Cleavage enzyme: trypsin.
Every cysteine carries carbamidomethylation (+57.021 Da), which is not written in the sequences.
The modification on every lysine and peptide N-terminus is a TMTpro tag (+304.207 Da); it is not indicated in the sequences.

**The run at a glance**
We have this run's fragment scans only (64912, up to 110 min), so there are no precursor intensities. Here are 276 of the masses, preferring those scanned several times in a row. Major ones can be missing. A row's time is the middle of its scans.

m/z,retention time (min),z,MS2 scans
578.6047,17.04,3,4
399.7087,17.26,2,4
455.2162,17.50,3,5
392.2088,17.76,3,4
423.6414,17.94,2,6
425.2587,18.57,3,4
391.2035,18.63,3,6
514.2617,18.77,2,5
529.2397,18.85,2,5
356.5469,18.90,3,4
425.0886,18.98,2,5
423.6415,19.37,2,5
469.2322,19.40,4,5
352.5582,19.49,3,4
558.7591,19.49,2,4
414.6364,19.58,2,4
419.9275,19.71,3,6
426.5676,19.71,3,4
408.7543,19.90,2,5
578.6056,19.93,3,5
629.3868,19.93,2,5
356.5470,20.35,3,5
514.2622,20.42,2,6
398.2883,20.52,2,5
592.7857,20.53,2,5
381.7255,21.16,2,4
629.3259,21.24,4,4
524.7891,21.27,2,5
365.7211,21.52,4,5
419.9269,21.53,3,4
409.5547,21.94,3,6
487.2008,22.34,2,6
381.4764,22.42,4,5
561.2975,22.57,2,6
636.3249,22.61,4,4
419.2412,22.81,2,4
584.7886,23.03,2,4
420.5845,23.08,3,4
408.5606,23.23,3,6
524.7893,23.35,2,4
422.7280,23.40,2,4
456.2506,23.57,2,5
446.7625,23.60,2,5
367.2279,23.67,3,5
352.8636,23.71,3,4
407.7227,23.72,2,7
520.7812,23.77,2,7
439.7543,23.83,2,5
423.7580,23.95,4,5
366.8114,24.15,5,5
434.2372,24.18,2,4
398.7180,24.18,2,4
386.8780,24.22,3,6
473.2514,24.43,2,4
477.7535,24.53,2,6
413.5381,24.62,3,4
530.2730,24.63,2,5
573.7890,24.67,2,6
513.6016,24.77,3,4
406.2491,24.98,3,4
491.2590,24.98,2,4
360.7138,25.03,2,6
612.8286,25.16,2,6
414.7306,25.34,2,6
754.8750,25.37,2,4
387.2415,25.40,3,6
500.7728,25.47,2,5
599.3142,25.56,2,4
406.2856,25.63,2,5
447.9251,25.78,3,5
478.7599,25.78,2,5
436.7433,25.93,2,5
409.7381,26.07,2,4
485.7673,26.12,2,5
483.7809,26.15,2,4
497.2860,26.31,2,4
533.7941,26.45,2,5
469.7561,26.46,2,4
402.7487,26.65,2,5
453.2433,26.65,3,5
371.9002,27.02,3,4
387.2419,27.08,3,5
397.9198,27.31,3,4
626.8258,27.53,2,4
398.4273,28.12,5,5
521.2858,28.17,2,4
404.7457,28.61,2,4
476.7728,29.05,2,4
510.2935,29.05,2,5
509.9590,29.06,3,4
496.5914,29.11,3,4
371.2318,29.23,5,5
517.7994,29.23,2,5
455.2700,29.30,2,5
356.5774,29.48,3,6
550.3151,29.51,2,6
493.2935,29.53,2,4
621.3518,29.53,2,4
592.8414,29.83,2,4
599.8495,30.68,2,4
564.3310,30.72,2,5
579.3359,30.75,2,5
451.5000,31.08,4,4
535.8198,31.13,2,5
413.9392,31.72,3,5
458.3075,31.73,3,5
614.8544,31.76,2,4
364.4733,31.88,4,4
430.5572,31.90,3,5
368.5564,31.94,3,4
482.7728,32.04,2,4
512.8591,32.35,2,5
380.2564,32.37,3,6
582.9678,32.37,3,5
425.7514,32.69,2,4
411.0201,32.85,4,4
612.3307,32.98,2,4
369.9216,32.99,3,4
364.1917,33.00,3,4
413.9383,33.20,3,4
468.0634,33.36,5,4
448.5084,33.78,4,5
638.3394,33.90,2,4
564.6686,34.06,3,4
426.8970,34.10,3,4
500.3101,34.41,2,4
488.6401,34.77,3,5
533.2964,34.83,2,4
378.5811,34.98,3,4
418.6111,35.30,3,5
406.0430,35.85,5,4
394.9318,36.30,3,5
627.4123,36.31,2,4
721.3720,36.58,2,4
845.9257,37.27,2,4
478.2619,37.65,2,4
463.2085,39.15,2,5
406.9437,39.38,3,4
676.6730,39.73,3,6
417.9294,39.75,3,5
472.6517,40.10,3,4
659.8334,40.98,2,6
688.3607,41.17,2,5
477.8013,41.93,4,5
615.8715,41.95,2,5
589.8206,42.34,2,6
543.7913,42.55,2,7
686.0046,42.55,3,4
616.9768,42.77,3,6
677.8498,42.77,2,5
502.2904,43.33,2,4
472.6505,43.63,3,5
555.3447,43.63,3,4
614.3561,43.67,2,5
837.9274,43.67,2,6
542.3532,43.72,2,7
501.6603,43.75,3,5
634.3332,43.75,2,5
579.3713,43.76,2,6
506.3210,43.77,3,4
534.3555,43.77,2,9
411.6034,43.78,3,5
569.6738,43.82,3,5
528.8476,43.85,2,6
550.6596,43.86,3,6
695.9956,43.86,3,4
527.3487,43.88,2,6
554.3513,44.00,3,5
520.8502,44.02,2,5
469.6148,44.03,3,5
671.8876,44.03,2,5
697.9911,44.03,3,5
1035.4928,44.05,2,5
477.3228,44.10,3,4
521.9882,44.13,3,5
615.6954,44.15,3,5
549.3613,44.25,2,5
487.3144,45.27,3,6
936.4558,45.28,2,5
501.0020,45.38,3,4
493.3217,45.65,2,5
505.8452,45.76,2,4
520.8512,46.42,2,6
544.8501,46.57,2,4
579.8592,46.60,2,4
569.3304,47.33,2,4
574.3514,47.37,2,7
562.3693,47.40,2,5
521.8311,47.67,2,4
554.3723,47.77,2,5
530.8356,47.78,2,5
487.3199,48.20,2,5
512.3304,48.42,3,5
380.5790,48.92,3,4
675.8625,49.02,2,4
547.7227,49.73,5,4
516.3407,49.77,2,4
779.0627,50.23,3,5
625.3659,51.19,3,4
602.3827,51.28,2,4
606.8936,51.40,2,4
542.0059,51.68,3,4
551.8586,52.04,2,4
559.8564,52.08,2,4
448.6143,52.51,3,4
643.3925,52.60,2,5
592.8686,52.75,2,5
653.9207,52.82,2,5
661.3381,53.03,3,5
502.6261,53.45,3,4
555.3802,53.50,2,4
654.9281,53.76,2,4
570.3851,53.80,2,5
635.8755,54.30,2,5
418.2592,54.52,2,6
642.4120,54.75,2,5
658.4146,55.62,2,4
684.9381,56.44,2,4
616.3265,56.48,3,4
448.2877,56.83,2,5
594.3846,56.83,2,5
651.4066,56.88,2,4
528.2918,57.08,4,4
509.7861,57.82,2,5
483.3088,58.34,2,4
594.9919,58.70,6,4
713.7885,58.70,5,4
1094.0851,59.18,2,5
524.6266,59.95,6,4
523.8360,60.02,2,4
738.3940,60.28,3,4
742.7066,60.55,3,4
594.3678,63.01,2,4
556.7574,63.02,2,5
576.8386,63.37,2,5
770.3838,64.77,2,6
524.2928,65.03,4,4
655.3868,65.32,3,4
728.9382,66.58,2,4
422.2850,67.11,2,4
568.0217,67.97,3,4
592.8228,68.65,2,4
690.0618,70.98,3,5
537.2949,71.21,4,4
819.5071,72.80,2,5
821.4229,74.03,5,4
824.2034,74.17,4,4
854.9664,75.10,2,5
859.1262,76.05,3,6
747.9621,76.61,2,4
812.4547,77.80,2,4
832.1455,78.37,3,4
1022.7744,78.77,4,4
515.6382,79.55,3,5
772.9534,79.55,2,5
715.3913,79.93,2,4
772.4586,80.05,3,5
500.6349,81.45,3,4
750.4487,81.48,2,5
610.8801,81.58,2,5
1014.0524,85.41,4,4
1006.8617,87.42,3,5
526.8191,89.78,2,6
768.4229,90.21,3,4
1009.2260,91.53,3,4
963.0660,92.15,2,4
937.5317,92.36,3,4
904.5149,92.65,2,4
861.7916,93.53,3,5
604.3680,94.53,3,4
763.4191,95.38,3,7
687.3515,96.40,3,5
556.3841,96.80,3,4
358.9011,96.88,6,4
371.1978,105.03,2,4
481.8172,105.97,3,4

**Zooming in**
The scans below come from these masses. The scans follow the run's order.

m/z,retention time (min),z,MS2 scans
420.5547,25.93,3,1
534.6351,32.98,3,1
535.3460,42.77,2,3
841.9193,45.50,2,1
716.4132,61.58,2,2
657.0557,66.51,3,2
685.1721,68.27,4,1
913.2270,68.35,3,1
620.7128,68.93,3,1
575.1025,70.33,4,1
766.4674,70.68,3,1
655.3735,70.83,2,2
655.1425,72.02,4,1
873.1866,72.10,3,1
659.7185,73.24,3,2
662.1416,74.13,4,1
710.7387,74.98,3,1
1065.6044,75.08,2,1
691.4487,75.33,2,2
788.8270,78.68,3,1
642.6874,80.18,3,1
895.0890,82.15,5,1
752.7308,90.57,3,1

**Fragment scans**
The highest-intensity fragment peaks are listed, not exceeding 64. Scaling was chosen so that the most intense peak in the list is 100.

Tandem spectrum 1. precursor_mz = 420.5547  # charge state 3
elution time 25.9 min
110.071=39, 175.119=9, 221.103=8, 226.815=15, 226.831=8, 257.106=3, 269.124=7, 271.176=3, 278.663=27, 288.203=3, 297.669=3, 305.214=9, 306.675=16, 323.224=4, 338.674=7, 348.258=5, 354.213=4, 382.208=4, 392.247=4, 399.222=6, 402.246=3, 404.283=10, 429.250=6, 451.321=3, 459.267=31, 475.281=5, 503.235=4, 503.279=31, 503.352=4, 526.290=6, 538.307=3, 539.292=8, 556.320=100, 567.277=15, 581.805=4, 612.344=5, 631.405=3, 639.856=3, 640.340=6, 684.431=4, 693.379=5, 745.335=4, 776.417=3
Interpretation: DM(+15.99)HPGNLR
ID confidence: confident
Runners-up: -
Ion assignments:
110.071=39 Imm-H, 175.119=9 y1, 221.103=8 ?, 226.815=15 ?, 226.831=8 ?, 257.106=3 ?, 269.124=7 internal PGN, 271.176=3 y2-NH3, 278.663=27 y5++, 288.203=3 y2, 297.669=3 ?, 305.214=9 cleaved tag, 306.675=16 ?, 323.224=4 ?, 338.674=7 ?, 348.258=5 ?, 354.213=4 ?, 382.208=4 internal PGNL, 392.247=4 a1, 399.222=6 precursor-CH4SO+++, 402.246=3 y3, 404.283=10 ?, 429.250=6 ?, 451.321=3 ?, 459.267=31 y4, 475.281=5 ?, 503.235=4 ?, 503.279=31 b2-CH4SO, 503.352=4 ?, 526.290=6 ?, 538.307=3 ?, 539.292=8 ?, 556.320=100 y5, 567.277=15 b2, 581.805=4 ?, 612.344=5 ?, 631.405=3 ?, 639.856=3 ?, 640.340=6 b3-CH4SO, 684.431=4 ?, 693.379=5 y6, 745.335=4 ?, 776.417=3 y7-CH4SO

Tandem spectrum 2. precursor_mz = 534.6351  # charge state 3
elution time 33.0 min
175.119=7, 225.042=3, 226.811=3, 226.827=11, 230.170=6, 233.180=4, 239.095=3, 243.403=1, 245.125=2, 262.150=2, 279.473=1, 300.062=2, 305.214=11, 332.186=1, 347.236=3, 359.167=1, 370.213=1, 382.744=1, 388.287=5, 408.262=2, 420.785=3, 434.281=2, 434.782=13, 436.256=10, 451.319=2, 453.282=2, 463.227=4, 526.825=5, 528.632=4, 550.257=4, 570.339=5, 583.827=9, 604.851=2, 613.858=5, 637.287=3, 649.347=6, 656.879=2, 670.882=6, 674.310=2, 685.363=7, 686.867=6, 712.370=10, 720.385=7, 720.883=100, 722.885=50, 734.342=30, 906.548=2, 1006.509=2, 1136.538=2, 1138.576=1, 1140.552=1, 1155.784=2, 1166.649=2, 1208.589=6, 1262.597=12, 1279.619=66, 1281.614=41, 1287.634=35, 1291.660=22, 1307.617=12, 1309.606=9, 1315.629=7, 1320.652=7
Interpretation: MKPSSSNSR
ID confidence: confident
Runners-up: -
Ion assignments:
175.119=7 y1, 225.042=3 ?, 226.811=3 ?, 226.827=11 ?, 230.170=6 ?, 233.180=4 ?, 239.095=3 ?, 243.403=1 ?, 245.125=2 y2-NH3, 262.150=2 y2, 279.473=1 ?, 300.062=2 ?, 305.214=11 cleaved tag, 332.186=1 ?, 347.236=3 ?, 359.167=1 y3-NH3, 370.213=1 ?, 382.744=1 ?, 388.287=5 ?, 408.262=2 a1, 420.785=3 ?, 434.281=2 ?, 434.782=13 b2++, 436.256=10 b1, 451.319=2 ?, 453.282=2 ?, 463.227=4 y4, 526.825=5 b4++, 528.632=4 precursor-H2O+++, 550.257=4 y5, 570.339=5 b5++, 583.827=9 y8++, 604.851=2 b6-H2O++, 613.858=5 b6++, 637.287=3 y6, 649.347=6 ?, 656.879=2 ?, 670.882=6 b7++, 674.310=2 ?, 685.363=7 ?, 686.867=6 ?, 712.370=10 ?, 720.385=7 ?, 720.883=100 ?, 722.885=50 ?, 734.342=30 y7, 906.548=2 ?, 1006.509=2 ?, 1136.538=2 ?, 1138.576=1 ?, 1140.552=1 ?, 1155.784=2 ?, 1166.649=2 y8, 1208.589=6 ?, 1262.597=12 ?, 1279.619=66 ?, 1281.614=41 ?, 1287.634=35 ?, 1291.660=22 ?, 1307.617=12 ?, 1309.606=9 ?, 1315.629=7 ?, 1320.652=7 ?

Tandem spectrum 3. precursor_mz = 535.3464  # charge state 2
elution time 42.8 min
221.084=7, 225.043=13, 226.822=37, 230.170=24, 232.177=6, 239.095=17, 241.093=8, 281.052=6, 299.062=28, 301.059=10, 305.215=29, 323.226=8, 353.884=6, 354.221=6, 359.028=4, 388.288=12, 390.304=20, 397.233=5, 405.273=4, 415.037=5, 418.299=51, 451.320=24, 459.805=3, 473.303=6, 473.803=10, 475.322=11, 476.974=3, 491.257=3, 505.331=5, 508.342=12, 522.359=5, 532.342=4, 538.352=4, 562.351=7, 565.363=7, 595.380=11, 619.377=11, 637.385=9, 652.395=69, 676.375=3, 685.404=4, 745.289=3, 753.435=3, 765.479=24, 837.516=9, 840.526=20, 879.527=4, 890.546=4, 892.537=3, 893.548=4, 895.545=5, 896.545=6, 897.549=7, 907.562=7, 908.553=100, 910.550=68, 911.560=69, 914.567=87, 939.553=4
Interpretation: unknown

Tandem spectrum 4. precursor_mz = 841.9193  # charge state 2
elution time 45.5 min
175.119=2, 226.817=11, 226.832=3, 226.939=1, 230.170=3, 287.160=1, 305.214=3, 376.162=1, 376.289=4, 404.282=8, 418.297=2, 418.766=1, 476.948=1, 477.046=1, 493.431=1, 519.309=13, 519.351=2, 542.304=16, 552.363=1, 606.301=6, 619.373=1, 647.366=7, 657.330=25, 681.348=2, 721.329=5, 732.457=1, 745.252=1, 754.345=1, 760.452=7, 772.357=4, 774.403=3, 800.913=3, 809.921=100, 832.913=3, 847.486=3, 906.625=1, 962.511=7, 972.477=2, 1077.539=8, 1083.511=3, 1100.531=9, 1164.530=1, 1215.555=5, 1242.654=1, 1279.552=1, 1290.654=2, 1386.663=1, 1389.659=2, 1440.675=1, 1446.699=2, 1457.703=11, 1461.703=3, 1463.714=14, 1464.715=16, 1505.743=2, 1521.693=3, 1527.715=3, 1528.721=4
Interpretation: VDQLSN(+0.98)DVNAM(+15.99)R
ID confidence: confident
Runners-up: -
Ion assignments:
175.119=2 y1, 226.817=11 ?, 226.832=3 ?, 226.939=1 ?, 230.170=3 ?, 287.160=1 ?, 305.214=3 cleaved tag, 376.162=1 y3-NH3, 376.289=4 a1, 404.282=8 b1, 418.297=2 ?, 418.766=1 ?, 476.948=1 ?, 477.046=1 ?, 493.431=1 ?, 519.309=13 b2, 519.351=2 ?, 542.304=16 y5-CH4SO, 552.363=1 ?, 606.301=6 y5, 619.373=1 a3, 647.366=7 b3, 657.330=25 y6-CH4SO, 681.348=2 ?, 721.329=5 y6, 732.457=1 a4, 745.252=1 ?, 754.345=1 ?, 760.452=7 b4, 772.357=4 y7-CH4SO, 774.403=3 ?, 800.913=3 ?, 809.921=100 precursor-CH4SO++, 832.913=3 precursor-H2O++, 847.486=3 b5, 906.625=1 ?, 962.511=7 b6, 972.477=2 y9-CH4SO, 1077.539=8 b7, 1083.511=3 ?, 1100.531=9 y10-CH4SO, 1164.530=1 y10, 1215.555=5 y11-CH4SO, 1242.654=1 ?, 1279.552=1 y11, 1290.654=2 b9, 1386.663=1 ?, 1389.659=2 ?, 1440.675=1 ?, 1446.699=2 ?, 1457.703=11 ?, 1461.703=3 ?, 1463.714=14 ?, 1464.715=16 ?, 1505.743=2 ?, 1521.693=3 ?, 1527.715=3 ?, 1528.721=4 ?

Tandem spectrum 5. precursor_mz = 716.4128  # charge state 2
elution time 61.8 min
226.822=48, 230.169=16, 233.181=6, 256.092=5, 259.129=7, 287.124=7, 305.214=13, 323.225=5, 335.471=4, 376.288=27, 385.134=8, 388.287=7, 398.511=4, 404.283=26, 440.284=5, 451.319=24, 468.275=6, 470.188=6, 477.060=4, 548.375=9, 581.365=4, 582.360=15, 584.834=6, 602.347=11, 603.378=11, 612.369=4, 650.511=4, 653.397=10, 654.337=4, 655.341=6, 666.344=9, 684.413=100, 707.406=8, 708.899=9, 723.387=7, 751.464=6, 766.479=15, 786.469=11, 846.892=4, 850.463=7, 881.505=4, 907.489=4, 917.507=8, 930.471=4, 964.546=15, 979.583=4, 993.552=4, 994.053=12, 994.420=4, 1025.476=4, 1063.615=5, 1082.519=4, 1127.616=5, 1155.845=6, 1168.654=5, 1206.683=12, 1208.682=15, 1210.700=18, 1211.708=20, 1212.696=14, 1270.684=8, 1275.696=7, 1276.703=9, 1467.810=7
Interpretation: VM(+15.99)DLAMK
ID confidence: confident
Runners-up: -
Ion assignments:
226.822=48 ?, 230.169=16 ?, 233.181=6 ?, 256.092=5 ?, 259.129=7 ?, 287.124=7 ?, 305.214=13 cleaved tag, 323.225=5 ?, 335.471=4 ?, 376.288=27 a1, 385.134=8 ?, 388.287=7 ?, 398.511=4 ?, 404.283=26 b1, 440.284=5 ?, 451.319=24 y1, 468.275=6 ?, 470.188=6 ?, 477.060=4 ?, 548.375=9 ?, 581.365=4 ?, 582.360=15 y2, 584.834=6 ?, 602.347=11 b3-CH4SO, 603.378=11 ?, 612.369=4 ?, 650.511=4 ?, 653.397=10 y3, 654.337=4 ?, 655.341=6 ?, 666.344=9 b3, 684.413=100 precursor-CH4SO++, 707.406=8 precursor-H2O++, 708.899=9 ?, 723.387=7 ?, 751.464=6 ?, 766.479=15 y4, 786.469=11 b5-CH4SO, 846.892=4 ?, 850.463=7 b5, 881.505=4 y5, 907.489=4 ?, 917.507=8 b6-CH4SO, 930.471=4 ?, 964.546=15 y6-CH4SO, 979.583=4 ?, 993.552=4 ?, 994.053=12 ?, 994.420=4 ?, 1025.476=4 ?, 1063.615=5 ?, 1082.519=4 ?, 1127.616=5 ?, 1155.845=6 ?, 1168.654=5 ?, 1206.683=12 ?, 1208.682=15 ?, 1210.700=18 ?, 1211.708=20 ?, 1212.696=14 ?, 1270.684=8 ?, 1275.696=7 ?, 1276.703=9 ?, 1467.810=7 ?

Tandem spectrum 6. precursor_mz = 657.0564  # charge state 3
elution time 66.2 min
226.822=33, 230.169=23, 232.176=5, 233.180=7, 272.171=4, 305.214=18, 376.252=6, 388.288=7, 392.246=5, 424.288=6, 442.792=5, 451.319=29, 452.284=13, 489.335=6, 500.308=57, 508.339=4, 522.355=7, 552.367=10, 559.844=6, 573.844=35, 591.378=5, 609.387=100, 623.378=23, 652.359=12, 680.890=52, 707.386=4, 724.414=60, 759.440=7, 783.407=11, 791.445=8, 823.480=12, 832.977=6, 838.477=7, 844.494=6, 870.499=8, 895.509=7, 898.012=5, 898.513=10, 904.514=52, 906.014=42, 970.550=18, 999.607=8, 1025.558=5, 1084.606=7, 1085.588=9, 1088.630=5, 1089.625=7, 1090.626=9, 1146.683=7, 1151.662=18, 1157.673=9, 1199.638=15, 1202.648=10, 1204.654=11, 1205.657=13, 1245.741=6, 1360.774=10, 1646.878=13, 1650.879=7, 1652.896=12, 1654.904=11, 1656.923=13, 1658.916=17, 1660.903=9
Interpretation: not identified

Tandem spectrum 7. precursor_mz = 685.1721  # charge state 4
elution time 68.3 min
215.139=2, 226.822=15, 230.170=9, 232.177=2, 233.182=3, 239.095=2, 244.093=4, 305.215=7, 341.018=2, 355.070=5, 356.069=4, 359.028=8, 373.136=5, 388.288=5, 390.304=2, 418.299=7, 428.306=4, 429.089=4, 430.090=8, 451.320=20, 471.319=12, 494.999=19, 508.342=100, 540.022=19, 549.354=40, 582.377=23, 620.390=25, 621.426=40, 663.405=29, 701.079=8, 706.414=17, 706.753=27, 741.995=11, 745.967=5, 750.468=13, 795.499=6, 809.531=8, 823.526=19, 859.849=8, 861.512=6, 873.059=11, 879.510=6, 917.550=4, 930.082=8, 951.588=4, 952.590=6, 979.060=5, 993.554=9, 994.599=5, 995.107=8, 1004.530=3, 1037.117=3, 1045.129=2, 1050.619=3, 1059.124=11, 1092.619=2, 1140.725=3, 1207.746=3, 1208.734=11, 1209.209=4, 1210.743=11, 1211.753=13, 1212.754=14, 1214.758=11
Interpretation: KKIEAYVNEEIGK
ID confidence: confident
Runners-up: -
Ion assignments:
215.139=2 ?, 226.822=15 ?, 230.170=9 ?, 232.177=2 ?, 233.182=3 ?, 239.095=2 ?, 244.093=4 internal NE, 305.215=7 cleaved tag, 341.018=2 ?, 355.070=5 ?, 356.069=4 ?, 359.028=8 ?, 373.136=5 internal NEE, 388.288=5 ?, 390.304=2 ?, 418.299=7 ?, 428.306=4 b3+++, 429.089=4 ?, 430.090=8 ?, 451.320=20 y1, 471.319=12 b4+++, 494.999=19 b5+++, 508.342=100 y2, 540.022=19 ?, 549.354=40 b6+++, 582.377=23 b7+++, 620.390=25 b8+++, 621.426=40 y3, 663.405=29 b9+++, 701.079=8 ?, 706.414=17 b10+++, 706.753=27 b10+++ M+1, 741.995=11 b5++, 745.967=5 ?, 750.468=13 y4, 795.499=6 ?, 809.531=8 ?, 823.526=19 b6++, 859.849=8 ?, 861.512=6 ?, 873.059=11 b7++, 879.510=6 y5, 917.550=4 ?, 930.082=8 b8++, 951.588=4 ?, 952.590=6 ?, 979.060=5 ?, 993.554=9 y6, 994.599=5 b9++, 995.107=8 b9++ M+1, 1004.530=3 ?, 1037.117=3 ?, 1045.129=2 ?, 1050.619=3 b10-NH3++, 1059.124=11 b10++, 1092.619=2 y7, 1140.725=3 ?, 1207.746=3 ?, 1208.734=11 ?, 1209.209=4 ?, 1210.743=11 ?, 1211.753=13 ?, 1212.754=14 ?, 1214.758=11 ?

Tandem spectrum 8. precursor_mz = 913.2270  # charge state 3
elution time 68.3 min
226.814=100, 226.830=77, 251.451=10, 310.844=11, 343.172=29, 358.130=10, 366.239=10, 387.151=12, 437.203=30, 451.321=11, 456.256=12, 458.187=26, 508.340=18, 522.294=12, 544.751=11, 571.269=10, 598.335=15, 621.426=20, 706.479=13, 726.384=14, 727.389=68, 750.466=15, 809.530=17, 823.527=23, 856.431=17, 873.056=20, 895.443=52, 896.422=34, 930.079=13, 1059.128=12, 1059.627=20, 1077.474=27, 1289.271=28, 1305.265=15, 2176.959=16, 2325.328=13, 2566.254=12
The same neutral mass as scan 7, at another charge and at about the same time. The peaks in common include scan 7's b6++, b7++, b8++, b10++, y1, y2, y3 and y4.
Interpretation: KKIEAYVNEEIGK
ID confidence: confident
Runners-up: -
Ion assignments:
226.814=100 ?, 226.830=77 ?, 251.451=10 ?, 310.844=11 ?, 343.172=29 ?, 358.130=10 ?, 366.239=10 ?, 387.151=12 ?, 437.203=30 ?, 451.321=11 y1, 456.256=12 ?, 458.187=26 ?, 508.340=18 y2, 522.294=12 ?, 544.751=11 ?, 571.269=10 ?, 598.335=15 ?, 621.426=20 y3, 706.479=13 b4++, 726.384=14 ?, 727.389=68 ?, 750.466=15 y4, 809.530=17 ?, 823.527=23 b6++, 856.431=17 ?, 873.056=20 b7++, 895.443=52 ?, 896.422=34 ?, 930.079=13 b8++, 1059.128=12 b10++, 1059.627=20 b10++ M+1, 1077.474=27 ?, 1289.271=28 ?, 1305.265=15 ?, 2176.959=16 ?, 2325.328=13 ?, 2566.254=12 ?

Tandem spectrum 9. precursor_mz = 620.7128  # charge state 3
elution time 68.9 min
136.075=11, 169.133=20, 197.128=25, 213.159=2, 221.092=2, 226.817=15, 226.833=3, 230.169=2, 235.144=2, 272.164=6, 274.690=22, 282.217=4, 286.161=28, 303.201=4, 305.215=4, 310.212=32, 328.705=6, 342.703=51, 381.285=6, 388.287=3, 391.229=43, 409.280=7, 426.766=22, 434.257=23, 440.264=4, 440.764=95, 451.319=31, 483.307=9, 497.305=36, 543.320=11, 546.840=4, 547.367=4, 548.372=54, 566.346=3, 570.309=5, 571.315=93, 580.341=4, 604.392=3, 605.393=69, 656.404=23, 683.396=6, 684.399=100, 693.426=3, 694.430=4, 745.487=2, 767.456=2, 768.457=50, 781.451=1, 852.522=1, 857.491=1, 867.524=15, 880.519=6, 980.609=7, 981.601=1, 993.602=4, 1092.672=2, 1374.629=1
Interpretation: EHIPVLVYGPK
ID confidence: confident
Runners-up: -
Ion assignments:
136.075=11 Imm-Y, 169.133=20 internal PV-CO, 197.128=25 internal PV, 213.159=2 internal VL, 221.092=2 internal YG, 226.817=15 ?, 226.833=3 ?, 230.169=2 ?, 235.144=2 ?, 272.164=6 ?, 274.690=22 y2++, 282.217=4 ?, 286.161=28 b2++, 303.201=4 y3++, 305.215=4 cleaved tag, 310.212=32 internal IPV, 328.705=6 ?, 342.703=51 b3++, 381.285=6 ?, 388.287=3 ?, 391.229=43 b4++, 409.280=7 internal PVLV, 426.766=22 ?, 434.257=23 b1, 440.264=4 ?, 440.764=95 b5++, 451.319=31 y1, 483.307=9 ?, 497.305=36 b6++, 543.320=11 a2, 546.840=4 b7++, 547.367=4 ?, 548.372=54 y2, 566.346=3 ?, 570.309=5 ?, 571.315=93 b2, 580.341=4 ?, 604.392=3 ?, 605.393=69 y3, 656.404=23 a3, 683.396=6 ?, 684.399=100 b3, 693.426=3 ?, 694.430=4 ?, 745.487=2 ?, 767.456=2 ?, 768.457=50 y4, 781.451=1 b4, 852.522=1 a5, 857.491=1 ?, 867.524=15 y5, 880.519=6 b5, 980.609=7 y6, 981.601=1 ?, 993.602=4 b6, 1092.672=2 b7, 1374.629=1 ?

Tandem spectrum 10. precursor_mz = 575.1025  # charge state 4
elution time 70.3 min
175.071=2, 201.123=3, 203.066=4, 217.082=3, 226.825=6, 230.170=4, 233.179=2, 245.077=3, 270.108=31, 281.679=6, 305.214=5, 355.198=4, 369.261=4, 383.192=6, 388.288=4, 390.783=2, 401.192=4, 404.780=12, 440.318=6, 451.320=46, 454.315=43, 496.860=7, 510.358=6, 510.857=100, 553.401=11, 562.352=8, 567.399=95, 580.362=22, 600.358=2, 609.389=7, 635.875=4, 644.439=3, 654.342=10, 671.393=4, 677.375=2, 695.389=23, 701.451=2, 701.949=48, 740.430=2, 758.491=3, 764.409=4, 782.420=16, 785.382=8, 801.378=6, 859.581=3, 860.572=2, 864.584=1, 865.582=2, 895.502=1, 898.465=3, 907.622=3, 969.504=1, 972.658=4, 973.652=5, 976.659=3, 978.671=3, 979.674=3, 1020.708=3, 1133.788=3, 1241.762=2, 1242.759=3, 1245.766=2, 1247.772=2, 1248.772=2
Interpretation: KAVLLPGDLSDEK
ID confidence: confident
Runners-up: -
Ion assignments:
175.071=2 internal SD-CO, 201.123=3 internal LS, 203.066=4 internal SD, 217.082=3 internal DE-CO, 226.825=6 ?, 230.170=4 ?, 233.179=2 ?, 245.077=3 internal DE, 270.108=31 internal PGD, 281.679=6 y2-H2O++, 305.214=5 cleaved tag, 355.198=4 ?, 369.261=4 b1++, 383.192=6 internal LPGD, 388.288=4 ?, 390.783=2 ?, 401.192=4 ?, 404.780=12 b2++, 440.318=6 ?, 451.320=46 y1, 454.315=43 b3++, 496.860=7 ?, 510.358=6 ?, 510.857=100 b4++, 553.401=11 ?, 562.352=8 y2-H2O, 567.399=95 b5++, 580.362=22 y2, 600.358=2 ?, 609.389=7 ?, 635.875=4 ?, 644.439=3 b7++, 654.342=10 ?, 671.393=4 ?, 677.375=2 y3-H2O, 695.389=23 y3, 701.451=2 ?, 701.949=48 b8++, 740.430=2 ?, 758.491=3 b9++, 764.409=4 y4-H2O, 782.420=16 y4, 785.382=8 ?, 801.378=6 ?, 859.581=3 ?, 860.572=2 ?, 864.584=1 ?, 865.582=2 ?, 895.502=1 y5, 898.465=3 ?, 907.622=3 b3, 969.504=1 ?, 972.658=4 ?, 973.652=5 ?, 976.659=3 ?, 978.671=3 ?, 979.674=3 ?, 1020.708=3 b4, 1133.788=3 b5, 1241.762=2 ?, 1242.759=3 ?, 1245.766=2 ?, 1247.772=2 ?, 1248.772=2 ?
Likely interfering peptide: YADM(+15.99)LAMSAK, 3+, precursor 575.64. Ions: 609.389 y3, 654.342 b3, 740.430 y4, 801.378 b4

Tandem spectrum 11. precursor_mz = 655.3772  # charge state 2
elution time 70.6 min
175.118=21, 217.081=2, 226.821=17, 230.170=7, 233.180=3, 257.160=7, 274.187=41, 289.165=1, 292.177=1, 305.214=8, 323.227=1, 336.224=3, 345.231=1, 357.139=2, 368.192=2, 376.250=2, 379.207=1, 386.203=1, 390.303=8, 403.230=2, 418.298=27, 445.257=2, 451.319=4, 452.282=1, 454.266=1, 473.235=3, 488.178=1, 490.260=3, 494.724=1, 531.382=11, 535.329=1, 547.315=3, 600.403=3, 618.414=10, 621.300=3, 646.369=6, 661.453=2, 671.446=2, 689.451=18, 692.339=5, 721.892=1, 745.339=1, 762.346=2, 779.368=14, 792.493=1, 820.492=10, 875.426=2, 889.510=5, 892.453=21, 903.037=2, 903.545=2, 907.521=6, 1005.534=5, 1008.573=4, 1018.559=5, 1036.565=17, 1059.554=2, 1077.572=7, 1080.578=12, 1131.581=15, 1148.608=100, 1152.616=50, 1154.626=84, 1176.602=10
Interpretation: LISAMSEVR
ID confidence: confident
Runners-up: -
Ion assignments:
175.118=21 y1, 217.081=2 internal SE, 226.821=17 ?, 230.170=7 ?, 233.180=3 ?, 257.160=7 y2-NH3, 274.187=41 y2, 289.165=1 ?, 292.177=1 ?, 305.214=8 cleaved tag, 323.227=1 ?, 336.224=3 ?, 345.231=1 ?, 357.139=2 ?, 368.192=2 ?, 376.250=2 ?, 379.207=1 ?, 386.203=1 y3-NH3, 390.303=8 a1, 403.230=2 y3, 418.298=27 b1, 445.257=2 ?, 451.319=4 ?, 452.282=1 ?, 454.266=1 ?, 473.235=3 y4-NH3, 488.178=1 ?, 490.260=3 y4, 494.724=1 ?, 531.382=11 b2, 535.329=1 ?, 547.315=3 ?, 600.403=3 b3-H2O, 618.414=10 b3, 621.300=3 y5, 646.369=6 precursor-H2O++, 661.453=2 a4, 671.446=2 b4-H2O, 689.451=18 b4, 692.339=5 y6, 721.892=1 ?, 745.339=1 ?, 762.346=2 y7-NH3, 779.368=14 y7, 792.493=1 a5, 820.492=10 b5, 875.426=2 y8-NH3, 889.510=5 b6-H2O, 892.453=21 y8, 903.037=2 ?, 903.545=2 ?, 907.521=6 b6, 1005.534=5 ?, 1008.573=4 a7, 1018.559=5 b7-H2O, 1036.565=17 b7, 1059.554=2 ?, 1077.572=7 ?, 1080.578=12 ?, 1131.581=15 ?, 1148.608=100 ?, 1152.616=50 ?, 1154.626=84 ?, 1176.602=10 ?

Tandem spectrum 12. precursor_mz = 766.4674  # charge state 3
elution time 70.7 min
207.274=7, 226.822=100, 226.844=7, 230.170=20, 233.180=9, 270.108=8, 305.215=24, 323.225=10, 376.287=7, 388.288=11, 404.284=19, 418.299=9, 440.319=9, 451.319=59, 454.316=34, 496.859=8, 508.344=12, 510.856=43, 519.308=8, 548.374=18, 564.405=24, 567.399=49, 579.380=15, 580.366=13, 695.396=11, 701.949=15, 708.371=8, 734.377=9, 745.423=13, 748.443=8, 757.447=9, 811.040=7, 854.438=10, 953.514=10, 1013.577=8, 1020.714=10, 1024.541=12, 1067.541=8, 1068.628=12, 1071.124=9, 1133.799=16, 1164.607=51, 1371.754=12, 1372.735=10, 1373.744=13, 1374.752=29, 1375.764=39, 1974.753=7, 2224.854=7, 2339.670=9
Same neutral mass as scan 10, in a different charge state and at about the same time. Shared peaks include scan 10's b4, b4++, b5, b5++, b8++, y1, y2 and y3.
Interpretation: KAVLLPGDLSDEK
ID confidence: confident
Runners-up: -
Ion assignments:
207.274=7 ?, 226.822=100 ?, 226.844=7 ?, 230.170=20 ?, 233.180=9 ?, 270.108=8 internal PGD, 305.215=24 cleaved tag, 323.225=10 ?, 376.287=7 ?, 388.288=11 ?, 404.284=19 ?, 418.299=9 ?, 440.319=9 ?, 451.319=59 y1, 454.316=34 b3++, 496.859=8 ?, 508.344=12 ?, 510.856=43 b4++, 519.308=8 ?, 548.374=18 ?, 564.405=24 ?, 567.399=49 b5++, 579.380=15 ?, 580.366=13 y2, 695.396=11 y3, 701.949=15 b8++, 708.371=8 ?, 734.377=9 ?, 745.423=13 y11++, 748.443=8 ?, 757.447=9 ?, 811.040=7 ?, 854.438=10 ?, 953.514=10 ?, 1013.577=8 ?, 1020.714=10 b4, 1024.541=12 ?, 1067.541=8 y7, 1068.628=12 ?, 1071.124=9 ?, 1133.799=16 b5, 1164.607=51 y8, 1371.754=12 ?, 1372.735=10 ?, 1373.744=13 y10-NH3, 1374.752=29 ?, 1375.764=39 ?, 1974.753=7 ?, 2224.854=7 ?, 2339.670=9 ?

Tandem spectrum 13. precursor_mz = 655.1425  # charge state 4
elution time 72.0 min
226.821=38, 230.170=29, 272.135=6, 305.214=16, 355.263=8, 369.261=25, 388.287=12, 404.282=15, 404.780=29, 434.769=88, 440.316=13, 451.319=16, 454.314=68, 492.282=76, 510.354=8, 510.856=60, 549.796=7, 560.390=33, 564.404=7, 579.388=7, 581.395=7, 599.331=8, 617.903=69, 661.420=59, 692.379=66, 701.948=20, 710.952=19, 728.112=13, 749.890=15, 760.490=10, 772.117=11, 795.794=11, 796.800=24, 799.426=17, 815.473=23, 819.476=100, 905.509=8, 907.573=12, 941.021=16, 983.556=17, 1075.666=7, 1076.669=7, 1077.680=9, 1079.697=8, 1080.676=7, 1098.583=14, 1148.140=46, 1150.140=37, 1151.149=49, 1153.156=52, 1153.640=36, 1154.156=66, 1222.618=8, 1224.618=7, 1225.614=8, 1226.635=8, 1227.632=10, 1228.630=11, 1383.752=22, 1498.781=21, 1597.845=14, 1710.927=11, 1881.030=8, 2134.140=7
Interpretation: KAVLVDSVVDDKFNR
ID confidence: confident
Runners-up: -
Ion assignments:
226.821=38 ?, 230.170=29 ?, 272.135=6 y2-NH3, 305.214=16 cleaved tag, 355.263=8 ?, 369.261=25 b1++, 388.287=12 ?, 404.282=15 ?, 404.780=29 b2++, 434.769=88 y4++, 440.316=13 ?, 451.319=16 ?, 454.314=68 b3++, 492.282=76 y5++, 510.354=8 ?, 510.856=60 b4++, 549.796=7 y6++, 560.390=33 b5++, 564.404=7 ?, 579.388=7 ?, 581.395=7 ?, 599.331=8 y7++, 617.903=69 b6++, 661.420=59 b7++, 692.379=66 y9++, 701.948=20 b8-H2O++, 710.952=19 b8++, 728.112=13 b12+++, 749.890=15 y10++, 760.490=10 b9++, 772.117=11 ?, 795.794=11 ?, 796.800=24 ?, 799.426=17 y11++, 815.473=23 ?, 819.476=100 ?, 905.509=8 y13++, 907.573=12 ?, 941.021=16 y14++, 983.556=17 y5, 1075.666=7 ?, 1076.669=7 ?, 1077.680=9 ?, 1079.697=8 ?, 1080.676=7 ?, 1098.583=14 y6, 1148.140=46 ?, 1150.140=37 ?, 1151.149=49 ?, 1153.156=52 ?, 1153.640=36 ?, 1154.156=66 ?, 1222.618=8 ?, 1224.618=7 ?, 1225.614=8 ?, 1226.635=8 ?, 1227.632=10 ?, 1228.630=11 ?, 1383.752=22 y9, 1498.781=21 y10, 1597.845=14 y11, 1710.927=11 y12, 1881.030=8 y14, 2134.140=7 ?

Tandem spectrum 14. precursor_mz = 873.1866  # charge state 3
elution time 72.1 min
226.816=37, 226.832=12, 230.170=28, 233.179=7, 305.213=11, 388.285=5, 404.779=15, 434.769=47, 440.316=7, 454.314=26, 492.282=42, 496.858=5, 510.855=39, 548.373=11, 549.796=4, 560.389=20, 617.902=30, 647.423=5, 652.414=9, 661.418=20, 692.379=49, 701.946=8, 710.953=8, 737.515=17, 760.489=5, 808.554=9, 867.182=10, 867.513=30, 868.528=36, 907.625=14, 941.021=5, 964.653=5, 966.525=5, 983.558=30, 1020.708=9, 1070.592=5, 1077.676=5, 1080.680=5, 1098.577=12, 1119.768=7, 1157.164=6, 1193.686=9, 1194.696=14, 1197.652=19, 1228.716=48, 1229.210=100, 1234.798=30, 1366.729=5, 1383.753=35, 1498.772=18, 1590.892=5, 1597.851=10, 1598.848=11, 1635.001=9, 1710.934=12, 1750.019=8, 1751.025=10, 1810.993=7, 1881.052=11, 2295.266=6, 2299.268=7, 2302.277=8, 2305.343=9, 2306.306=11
Same neutral mass as scan 13, in a different charge state and at about the same time. Shared peaks include that scan's y6++, y9, y9++, y10, y11, y12, y14 and y14++.
Interpretation: KAVLVDSVVDDKFNR
ID confidence: confident
Runners-up: -
Ion assignments:
226.816=37 ?, 226.832=12 ?, 230.170=28 ?, 233.179=7 ?, 305.213=11 cleaved tag, 388.285=5 ?, 404.779=15 b2++, 434.769=47 y4++, 440.316=7 ?, 454.314=26 b3++, 492.282=42 y5++, 496.858=5 ?, 510.855=39 b4++, 548.373=11 ?, 549.796=4 y6++, 560.389=20 b5++, 617.902=30 b6++, 647.423=5 ?, 652.414=9 b7-H2O++, 661.418=20 b7++, 692.379=49 y9++, 701.946=8 b8-H2O++, 710.953=8 b8++, 737.515=17 b1, 760.489=5 b9++, 808.554=9 b2, 867.182=10 precursor-H2O+++, 867.513=30 precursor-NH3+++, 868.528=36 y4, 907.625=14 b3, 941.021=5 y14++, 964.653=5 ?, 966.525=5 y5-NH3, 983.558=30 y5, 1020.708=9 b4, 1070.592=5 ?, 1077.676=5 ?, 1080.680=5 ?, 1098.577=12 y6, 1119.768=7 b5, 1157.164=6 ?, 1193.686=9 ?, 1194.696=14 ?, 1197.652=19 y7, 1228.716=48 ?, 1229.210=100 ?, 1234.798=30 b6, 1366.729=5 y9-NH3, 1383.753=35 y9, 1498.772=18 y10, 1590.892=5 ?, 1597.851=10 y11, 1598.848=11 y11 M+1, 1635.001=9 b10, 1710.934=12 y12, 1750.019=8 b11, 1751.025=10 b11 M+1, 1810.993=7 ?, 1881.052=11 y14, 2295.266=6 ?, 2299.268=7 ?, 2302.277=8 ?, 2305.343=9 ?, 2306.306=11 ?

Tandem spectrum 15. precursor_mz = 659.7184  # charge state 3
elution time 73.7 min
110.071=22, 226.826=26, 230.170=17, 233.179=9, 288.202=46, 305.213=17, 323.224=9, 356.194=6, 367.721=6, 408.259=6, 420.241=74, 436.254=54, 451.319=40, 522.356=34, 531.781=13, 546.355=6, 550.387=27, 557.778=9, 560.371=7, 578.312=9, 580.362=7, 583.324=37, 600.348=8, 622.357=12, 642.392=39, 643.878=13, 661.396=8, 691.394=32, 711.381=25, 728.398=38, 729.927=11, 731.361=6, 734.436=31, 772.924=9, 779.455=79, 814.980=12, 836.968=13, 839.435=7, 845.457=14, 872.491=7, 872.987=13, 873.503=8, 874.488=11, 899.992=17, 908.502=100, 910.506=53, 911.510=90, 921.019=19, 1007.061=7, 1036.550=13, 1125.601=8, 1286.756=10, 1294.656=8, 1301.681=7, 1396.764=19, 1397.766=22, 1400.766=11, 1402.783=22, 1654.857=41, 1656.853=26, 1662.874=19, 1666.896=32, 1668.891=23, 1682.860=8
Interpretation: N(+0.98)GTLPWLRPDAK
ID confidence: confident
Runners-up: -
Ion assignments:
110.071=22 ?, 226.826=26 ?, 230.170=17 ?, 233.179=9 ?, 288.202=46 ?, 305.213=17 cleaved tag, 323.224=9 ?, 356.194=6 ?, 367.721=6 y4++, 408.259=6 ?, 420.241=74 b1, 436.254=54 ?, 451.319=40 y1, 522.356=34 y2, 531.781=13 ?, 546.355=6 ?, 550.387=27 ?, 557.778=9 ?, 560.371=7 ?, 578.312=9 b3, 580.362=7 ?, 583.324=37 ?, 600.348=8 ?, 622.357=12 b8++, 642.392=39 ?, 643.878=13 y8++, 661.396=8 ?, 691.394=32 b4, 711.381=25 ?, 728.398=38 b10++, 729.927=11 ?, 731.361=6 ?, 734.436=31 y4, 772.924=9 ?, 779.455=79 y11++, 814.980=12 ?, 836.968=13 ?, 839.435=7 ?, 845.457=14 ?, 872.491=7 ?, 872.987=13 ?, 873.503=8 y5-NH3, 874.488=11 ?, 899.992=17 ?, 908.502=100 ?, 910.506=53 ?, 911.510=90 ?, 921.019=19 ?, 1007.061=7 ?, 1036.550=13 ?, 1125.601=8 ?, 1286.756=10 y8, 1294.656=8 ?, 1301.681=7 ?, 1396.764=19 ?, 1397.766=22 ?, 1400.766=11 ?, 1402.783=22 ?, 1654.857=41 ?, 1656.853=26 ?, 1662.874=19 ?, 1666.896=32 ?, 1668.891=23 ?, 1682.860=8 ?

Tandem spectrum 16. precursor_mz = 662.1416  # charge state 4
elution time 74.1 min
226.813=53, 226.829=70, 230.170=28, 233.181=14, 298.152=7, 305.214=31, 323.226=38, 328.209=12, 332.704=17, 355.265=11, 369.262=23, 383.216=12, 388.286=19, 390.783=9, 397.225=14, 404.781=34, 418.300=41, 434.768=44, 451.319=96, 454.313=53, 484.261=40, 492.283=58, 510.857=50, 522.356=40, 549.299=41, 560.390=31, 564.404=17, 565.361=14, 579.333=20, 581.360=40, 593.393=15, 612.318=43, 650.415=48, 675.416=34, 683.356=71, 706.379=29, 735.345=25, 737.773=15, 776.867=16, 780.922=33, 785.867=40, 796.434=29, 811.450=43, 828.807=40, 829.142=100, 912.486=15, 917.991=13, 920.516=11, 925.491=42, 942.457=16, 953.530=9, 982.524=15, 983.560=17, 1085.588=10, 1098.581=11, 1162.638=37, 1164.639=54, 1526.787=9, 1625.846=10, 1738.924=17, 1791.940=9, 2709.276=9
Relative to scan 13, this peptide measures about 28.00 Da heavier. The peaks in common include scan 13's b2++, b3++, b4++, b5++, y4++, y5, y5++ and y6. Moved by the same mass, divided by the ion's charge: that scan's b7++ to 675.416, y9++ to 706.379, y10 to 1526.787, y11 to 1625.846, y12 to 1738.924.
Interpretation: KAVLVDS(+27.99)VVDDKFNR
ID confidence: fairly confident
Runners-up: -
Ion assignments:
226.813=53 ?, 226.829=70 ?, 230.170=28 ?, 233.181=14 ?, 298.152=7 ?, 305.214=31 cleaved tag, 323.226=38 ?, 328.209=12 ?, 332.704=17 ?, 355.265=11 ?, 369.262=23 b1++, 383.216=12 ?, 388.286=19 ?, 390.783=9 ?, 397.225=14 ?, 404.781=34 b2++, 418.300=41 ?, 434.768=44 y4++, 451.319=96 ?, 454.313=53 b3++, 484.261=40 ?, 492.283=58 y5++, 510.857=50 b4++, 522.356=40 ?, 549.299=41 ?, 560.390=31 b5++, 564.404=17 ?, 565.361=14 ?, 579.333=20 ?, 581.360=40 ?, 593.393=15 ?, 612.318=43 ?, 650.415=48 ?, 675.416=34 b7++, 683.356=71 ?, 706.379=29 y9++, 735.345=25 ?, 737.773=15 ?, 776.867=16 ?, 780.922=33 ?, 785.867=40 ?, 796.434=29 ?, 811.450=43 ?, 828.807=40 ?, 829.142=100 ?, 912.486=15 ?, 917.991=13 ?, 920.516=11 ?, 925.491=42 ?, 942.457=16 ?, 953.530=9 ?, 982.524=15 ?, 983.560=17 y5, 1085.588=10 ?, 1098.581=11 y6, 1162.638=37 ?, 1164.639=54 ?, 1526.787=9 y10, 1625.846=10 y11, 1738.924=17 y12, 1791.940=9 ?, 2709.276=9 ?

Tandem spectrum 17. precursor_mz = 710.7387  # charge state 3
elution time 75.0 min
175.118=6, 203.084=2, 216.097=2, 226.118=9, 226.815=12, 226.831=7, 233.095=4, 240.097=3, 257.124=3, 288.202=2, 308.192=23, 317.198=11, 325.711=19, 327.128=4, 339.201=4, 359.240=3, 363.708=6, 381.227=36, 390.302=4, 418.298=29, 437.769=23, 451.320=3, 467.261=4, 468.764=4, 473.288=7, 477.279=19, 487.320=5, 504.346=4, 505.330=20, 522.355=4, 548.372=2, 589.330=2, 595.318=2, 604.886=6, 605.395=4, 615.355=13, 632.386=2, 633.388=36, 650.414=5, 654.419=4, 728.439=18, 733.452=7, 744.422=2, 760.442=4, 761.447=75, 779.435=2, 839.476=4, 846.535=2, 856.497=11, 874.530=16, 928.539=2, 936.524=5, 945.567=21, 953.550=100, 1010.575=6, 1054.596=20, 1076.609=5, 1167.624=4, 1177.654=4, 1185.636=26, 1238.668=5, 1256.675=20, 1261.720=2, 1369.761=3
Interpretation: LSQQLAMTPQLQQAIR
ID confidence: confident
Runners-up: -
Ion assignments:
175.118=6 y1, 203.084=2 internal AM, 216.097=2 internal SQ, 226.118=9 internal PQ, 226.815=12 ?, 226.831=7 ?, 233.095=4 internal MT, 240.097=3 ?, 257.124=3 internal QQ, 288.202=2 y2, 308.192=23 ?, 317.198=11 ?, 325.711=19 ?, 327.128=4 ?, 339.201=4 internal PQL, 359.240=3 y3, 363.708=6 ?, 381.227=36 ?, 390.302=4 a1, 418.298=29 b1, 437.769=23 ?, 451.320=3 ?, 467.261=4 internal PQLQ, 468.764=4 y8-NH3++, 473.288=7 ?, 477.279=19 y8++, 487.320=5 b2-H2O, 504.346=4 ?, 505.330=20 b2, 522.355=4 ?, 548.372=2 ?, 589.330=2 ?, 595.318=2 internal PQLQQ, 604.886=6 ?, 605.395=4 a3, 615.355=13 y5, 632.386=2 ?, 633.388=36 b3, 650.414=5 ?, 654.419=4 ?, 728.439=18 y6, 733.452=7 a4, 744.422=2 b4-NH3, 760.442=4 ?, 761.447=75 b4, 779.435=2 ?, 839.476=4 y7-NH3, 846.535=2 a5, 856.497=11 y7, 874.530=16 b5, 928.539=2 b6-NH3, 936.524=5 y8-NH3, 945.567=21 b6, 953.550=100 y8, 1010.575=6 ?, 1054.596=20 y9, 1076.609=5 b7, 1167.624=4 y10-H2O, 1177.654=4 b8, 1185.636=26 y10, 1238.668=5 y11-H2O, 1256.675=20 y11, 1261.720=2 ?, 1369.761=3 y12

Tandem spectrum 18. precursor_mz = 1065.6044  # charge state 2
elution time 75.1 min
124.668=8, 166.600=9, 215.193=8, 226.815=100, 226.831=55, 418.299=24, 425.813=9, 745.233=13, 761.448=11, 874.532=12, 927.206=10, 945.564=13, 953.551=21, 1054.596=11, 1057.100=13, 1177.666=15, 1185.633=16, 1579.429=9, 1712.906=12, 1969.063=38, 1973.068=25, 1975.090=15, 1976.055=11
Same neutral mass as scan 17, in a different charge state and at about the same time. Shared peaks include that scan's b1, b4, b5, b6, b8, y8, y9 and y10.
Interpretation: LSQQLAMTPQLQQAIR
ID confidence: fairly confident
Runners-up: -
Ion assignments:
124.668=8 ?, 166.600=9 ?, 215.193=8 ?, 226.815=100 ?, 226.831=55 ?, 418.299=24 b1, 425.813=9 ?, 745.233=13 ?, 761.448=11 b4, 874.532=12 b5, 927.206=10 ?, 945.564=13 b6, 953.551=21 y8, 1054.596=11 y9, 1057.100=13 precursor-NH3++, 1177.666=15 b8, 1185.633=16 y10, 1579.429=9 ?, 1712.906=12 y15, 1969.063=38 ?, 1973.068=25 ?, 1975.090=15 ?, 1976.055=11 ?

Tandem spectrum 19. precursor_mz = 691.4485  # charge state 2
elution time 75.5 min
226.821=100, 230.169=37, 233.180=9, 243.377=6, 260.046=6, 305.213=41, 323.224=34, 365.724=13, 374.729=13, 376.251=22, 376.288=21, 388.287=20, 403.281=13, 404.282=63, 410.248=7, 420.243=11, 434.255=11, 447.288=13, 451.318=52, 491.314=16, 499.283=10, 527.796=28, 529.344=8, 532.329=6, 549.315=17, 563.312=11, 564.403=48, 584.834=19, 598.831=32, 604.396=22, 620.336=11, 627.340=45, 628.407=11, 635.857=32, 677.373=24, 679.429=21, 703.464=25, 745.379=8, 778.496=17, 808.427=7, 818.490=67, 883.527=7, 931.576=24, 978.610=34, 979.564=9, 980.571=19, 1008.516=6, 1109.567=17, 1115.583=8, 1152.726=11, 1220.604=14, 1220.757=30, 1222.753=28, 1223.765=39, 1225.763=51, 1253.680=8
Interpretation: VSLVDLK
ID confidence: confident
Runners-up: -
Ion assignments:
226.821=100 ?, 230.169=37 ?, 233.180=9 ?, 243.377=6 ?, 260.046=6 ?, 305.213=41 cleaved tag, 323.224=34 ?, 365.724=13 ?, 374.729=13 ?, 376.251=22 ?, 376.288=21 a1, 388.287=20 ?, 403.281=13 ?, 404.282=63 b1, 410.248=7 ?, 420.243=11 ?, 434.255=11 ?, 447.288=13 ?, 451.318=52 y1, 491.314=16 b2, 499.283=10 ?, 527.796=28 ?, 529.344=8 ?, 532.329=6 ?, 549.315=17 ?, 563.312=11 ?, 564.403=48 y2, 584.834=19 ?, 598.831=32 ?, 604.396=22 b3, 620.336=11 ?, 627.340=45 ?, 628.407=11 ?, 635.857=32 ?, 677.373=24 ?, 679.429=21 y3, 703.464=25 b4, 745.379=8 ?, 778.496=17 y4, 808.427=7 ?, 818.490=67 b5, 883.527=7 ?, 931.576=24 b6, 978.610=34 y6, 979.564=9 ?, 980.571=19 ?, 1008.516=6 ?, 1109.567=17 ?, 1115.583=8 ?, 1152.726=11 ?, 1220.604=14 ?, 1220.757=30 ?, 1222.753=28 ?, 1223.765=39 ?, 1225.763=51 ?, 1253.680=8 ?

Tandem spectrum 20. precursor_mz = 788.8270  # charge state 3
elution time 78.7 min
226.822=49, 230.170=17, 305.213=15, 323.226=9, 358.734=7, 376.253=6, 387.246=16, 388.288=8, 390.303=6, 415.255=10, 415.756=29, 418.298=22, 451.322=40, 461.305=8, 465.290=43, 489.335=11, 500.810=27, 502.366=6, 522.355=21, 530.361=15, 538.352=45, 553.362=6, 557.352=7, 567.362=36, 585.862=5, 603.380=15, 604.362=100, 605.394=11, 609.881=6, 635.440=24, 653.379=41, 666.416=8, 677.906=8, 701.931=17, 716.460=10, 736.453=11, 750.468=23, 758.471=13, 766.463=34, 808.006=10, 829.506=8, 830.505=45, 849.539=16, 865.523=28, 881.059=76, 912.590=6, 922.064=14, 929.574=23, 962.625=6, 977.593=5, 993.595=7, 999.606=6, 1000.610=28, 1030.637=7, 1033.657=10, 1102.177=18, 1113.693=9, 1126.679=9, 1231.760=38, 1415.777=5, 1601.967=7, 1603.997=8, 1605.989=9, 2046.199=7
Interpretation: LADPKPTALVDLAK
ID confidence: confident
Runners-up: -
Ion assignments:
226.822=49 ?, 230.170=17 ?, 305.213=15 cleaved tag, 323.226=9 ?, 358.734=7 ?, 376.253=6 ?, 387.246=16 ?, 388.288=8 ?, 390.303=6 a1, 415.255=10 ?, 415.756=29 ?, 418.298=22 b1, 451.322=40 y1, 461.305=8 ?, 465.290=43 ?, 489.335=11 b2, 500.810=27 ?, 502.366=6 internal PK-CO, 522.355=21 y2, 530.361=15 internal PK, 538.352=45 ?, 553.362=6 ?, 557.352=7 ?, 567.362=36 b5++, 585.862=5 ?, 603.380=15 ?, 604.362=100 b3, 605.394=11 ?, 609.881=6 ?, 635.440=24 y3, 653.379=41 ?, 666.416=8 b7++, 677.906=8 ?, 701.931=17 b8++, 716.460=10 ?, 736.453=11 ?, 750.468=23 y4, 758.471=13 b9++, 766.463=34 ?, 808.006=10 b10++, 829.506=8 ?, 830.505=45 ?, 849.539=16 y5, 865.523=28 b11++, 881.059=76 y11++, 912.590=6 ?, 922.064=14 b12++, 929.574=23 y12-H2O++, 962.625=6 y6, 977.593=5 ?, 993.595=7 ?, 999.606=6 ?, 1000.610=28 ?, 1030.637=7 ?, 1033.657=10 y7, 1102.177=18 ?, 1113.693=9 ?, 1126.679=9 ?, 1231.760=38 y9, 1415.777=5 ?, 1601.967=7 ?, 1603.997=8 ?, 1605.989=9 ?, 2046.199=7 ?

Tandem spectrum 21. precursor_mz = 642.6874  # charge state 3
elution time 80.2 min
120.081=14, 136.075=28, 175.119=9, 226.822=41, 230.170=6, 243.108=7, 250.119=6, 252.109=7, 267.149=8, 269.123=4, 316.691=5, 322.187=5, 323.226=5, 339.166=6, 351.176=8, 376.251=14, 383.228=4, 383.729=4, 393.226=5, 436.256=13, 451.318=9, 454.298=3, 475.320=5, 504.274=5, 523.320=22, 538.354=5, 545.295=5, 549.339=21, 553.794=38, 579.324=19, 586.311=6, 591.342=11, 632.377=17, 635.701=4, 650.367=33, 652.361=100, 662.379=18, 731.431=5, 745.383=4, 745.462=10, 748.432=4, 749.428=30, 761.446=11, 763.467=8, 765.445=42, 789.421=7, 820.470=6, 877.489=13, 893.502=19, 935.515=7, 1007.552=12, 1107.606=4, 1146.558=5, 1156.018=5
Interpretation: MITIDGNGAVASVAFR
ID confidence: confident
Runners-up: -
Ion assignments:
120.081=14 Imm-F, 136.075=28 ?, 175.119=9 y1, 226.822=41 ?, 230.170=6 ?, 243.108=7 internal NGA, 250.119=6 ?, 252.109=7 ?, 267.149=8 ?, 269.123=4 ?, 316.691=5 ?, 322.187=5 y2, 323.226=5 ?, 339.166=6 ?, 351.176=8 ?, 376.251=14 ?, 383.228=4 ?, 383.729=4 ?, 393.226=5 y3, 436.256=13 b1, 451.318=9 ?, 454.298=3 ?, 475.320=5 ?, 504.274=5 ?, 523.320=22 ?, 538.354=5 ?, 545.295=5 ?, 549.339=21 b2, 553.794=38 ?, 579.324=19 y5, 586.311=6 ?, 591.342=11 ?, 632.377=17 b3-H2O, 635.701=4 ?, 650.367=33 y6, 652.361=100 ?, 662.379=18 ?, 731.431=5 y7-H2O, 745.383=4 ?, 745.462=10 b4-H2O, 748.432=4 ?, 749.428=30 y7, 761.446=11 ?, 763.467=8 b4, 765.445=42 ?, 789.421=7 ?, 820.470=6 y8, 877.489=13 y9, 893.502=19 ?, 935.515=7 b6, 1007.552=12 ?, 1107.606=4 ?, 1146.558=5 y12-NH3, 1156.018=5 ?

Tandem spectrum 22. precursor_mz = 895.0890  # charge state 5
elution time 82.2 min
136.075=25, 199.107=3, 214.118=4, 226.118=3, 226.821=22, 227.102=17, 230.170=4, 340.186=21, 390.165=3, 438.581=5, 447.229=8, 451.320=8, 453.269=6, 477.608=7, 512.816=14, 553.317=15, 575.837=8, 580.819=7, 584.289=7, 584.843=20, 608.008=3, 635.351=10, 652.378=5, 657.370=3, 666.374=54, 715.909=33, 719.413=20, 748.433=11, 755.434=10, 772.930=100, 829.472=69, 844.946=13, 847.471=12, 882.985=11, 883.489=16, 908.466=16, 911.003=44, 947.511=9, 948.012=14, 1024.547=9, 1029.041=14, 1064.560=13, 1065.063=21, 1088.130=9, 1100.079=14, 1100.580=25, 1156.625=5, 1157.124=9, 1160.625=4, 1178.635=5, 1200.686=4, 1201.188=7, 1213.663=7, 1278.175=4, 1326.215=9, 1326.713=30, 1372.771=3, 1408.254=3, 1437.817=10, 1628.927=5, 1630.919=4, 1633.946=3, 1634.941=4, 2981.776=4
Interpretation: KTADGSYVNLYPELLAAYEAGQAPKPNIHGNTR
ID confidence: confident
Runners-up: -
Ion assignments:
136.075=25 Imm-Y, 199.107=3 internal PE-CO, 214.118=4 internal VN, 226.118=3 ?, 226.821=22 ?, 227.102=17 internal PE, 230.170=4 ?, 340.186=21 y6-H2O++, 390.165=3 internal YPE, 438.581=5 ?, 447.229=8 y4, 451.320=8 ?, 453.269=6 internal PELL, 477.608=7 ?, 512.816=14 b4++, 553.317=15 ?, 575.837=8 b6-H2O++, 580.819=7 ?, 584.289=7 y5, 584.843=20 b6++, 608.008=3 ?, 635.351=10 ?, 652.378=5 ?, 657.370=3 b7-H2O++, 666.374=54 b7++, 715.909=33 b8++, 719.413=20 y10++, 748.433=11 ?, 755.434=10 ?, 772.930=100 b9++, 829.472=69 b10++, 844.946=13 ?, 847.471=12 y13++, 882.985=11 y14++, 883.489=16 y14++ M+1, 908.466=16 y8, 911.003=44 b11++, 947.511=9 y15++, 948.012=14 y15++ M+1, 1024.547=9 ?, 1029.041=14 y16++, 1064.560=13 y17++, 1065.063=21 y17++ M+1, 1088.130=9 ?, 1100.079=14 y18++, 1100.580=25 y18++ M+1, 1156.625=5 y19++, 1157.124=9 y19++ M+1, 1160.625=4 ?, 1178.635=5 ?, 1200.686=4 ?, 1201.188=7 ?, 1213.663=7 ?, 1278.175=4 ?, 1326.215=9 y22++, 1326.713=30 ?, 1372.771=3 ?, 1408.254=3 ?, 1437.817=10 y10, 1628.927=5 ?, 1630.919=4 ?, 1633.946=3 ?, 1634.941=4 ?, 2981.776=4 ?

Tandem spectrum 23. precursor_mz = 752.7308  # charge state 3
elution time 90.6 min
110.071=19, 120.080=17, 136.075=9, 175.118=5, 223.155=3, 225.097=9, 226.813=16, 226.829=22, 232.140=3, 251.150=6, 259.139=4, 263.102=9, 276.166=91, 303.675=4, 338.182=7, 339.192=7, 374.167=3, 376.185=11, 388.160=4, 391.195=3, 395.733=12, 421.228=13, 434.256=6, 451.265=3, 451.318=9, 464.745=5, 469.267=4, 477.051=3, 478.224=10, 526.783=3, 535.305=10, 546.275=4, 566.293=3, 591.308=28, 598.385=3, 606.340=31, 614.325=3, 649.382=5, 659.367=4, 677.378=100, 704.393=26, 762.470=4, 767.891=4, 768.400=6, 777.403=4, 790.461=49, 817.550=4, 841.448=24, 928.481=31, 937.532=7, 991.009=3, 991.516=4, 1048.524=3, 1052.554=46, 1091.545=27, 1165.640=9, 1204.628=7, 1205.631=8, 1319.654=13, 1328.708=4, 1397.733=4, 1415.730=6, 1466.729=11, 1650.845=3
Interpretation: ETAAIFDLYSHLLSDTR
ID confidence: confident
Runners-up: -
Ion assignments:
110.071=19 Imm-H, 120.080=17 Imm-F, 136.075=9 Imm-Y, 175.118=5 y1, 223.155=3 internal HL-CO, 225.097=9 internal SH, 226.813=16 ?, 226.829=22 ?, 232.140=3 ?, 251.150=6 internal HL, 259.139=4 y2-NH3, 263.102=9 internal FD, 276.166=91 y2, 303.675=4 ?, 338.182=7 internal SHL, 339.192=7 ?, 374.167=3 y3-NH3, 376.185=11 internal IFD, 388.160=4 internal YSH, 391.195=3 y3, 395.733=12 ?, 421.228=13 y7++, 434.256=6 b1, 451.265=3 internal SHLL, 451.318=9 ?, 464.745=5 y8++, 469.267=4 ?, 477.051=3 ?, 478.224=10 y4, 526.783=3 ?, 535.305=10 b2, 546.275=4 y9++, 566.293=3 ?, 591.308=28 y5, 598.385=3 ?, 606.340=31 b3, 614.325=3 ?, 649.382=5 a4, 659.367=4 b4-H2O, 677.378=100 b4, 704.393=26 y6, 762.470=4 a5, 767.891=4 b11-H2O++, 768.400=6 ?, 777.403=4 ?, 790.461=49 b5, 817.550=4 ?, 841.448=24 y7, 928.481=31 y8, 937.532=7 b6, 991.009=3 b15++, 991.516=4 b15++ M+1, 1048.524=3 ?, 1052.554=46 b7, 1091.545=27 y9, 1165.640=9 b8, 1204.628=7 y10, 1205.631=8 y10 M+1, 1319.654=13 y11, 1328.708=4 b9, 1397.733=4 b10-H2O, 1415.730=6 b10, 1466.729=11 y12, 1650.845=3 y14

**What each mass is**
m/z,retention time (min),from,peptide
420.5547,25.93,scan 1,DM(+15.99)HPGNLR
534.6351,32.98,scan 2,MKPSSSNSR
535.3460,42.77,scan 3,not assigned
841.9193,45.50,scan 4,VDQLSN(+0.98)DVNAM(+15.99)R
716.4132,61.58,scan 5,VM(+15.99)DLAMK
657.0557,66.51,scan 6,not assigned
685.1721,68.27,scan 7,KKIEAYVNEEIGK
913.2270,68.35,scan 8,KKIEAYVNEEIGK
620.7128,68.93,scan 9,EHIPVLVYGPK
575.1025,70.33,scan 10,KAVLLPGDLSDEK
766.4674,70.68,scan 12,KAVLLPGDLSDEK
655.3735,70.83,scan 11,LISAMSEVR
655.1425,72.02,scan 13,KAVLVDSVVDDKFNR
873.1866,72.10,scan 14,KAVLVDSVVDDKFNR
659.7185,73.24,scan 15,N(+0.98)GTLPWLRPDAK
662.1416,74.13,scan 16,KAVLVDS(+27.99)VVDDKFNR
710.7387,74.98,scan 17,LSQQLAMTPQLQQAIR
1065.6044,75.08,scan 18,LSQQLAMTPQLQQAIR
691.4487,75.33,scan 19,VSLVDLK
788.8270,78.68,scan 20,LADPKPTALVDLAK
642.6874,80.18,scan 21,MITIDGNGAVASVAFR
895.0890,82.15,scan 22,KTADGSYVNLYPELLAAYEAGQAPKPNIHGNTR
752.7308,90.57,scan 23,ETAAIFDLYSHLLSDTR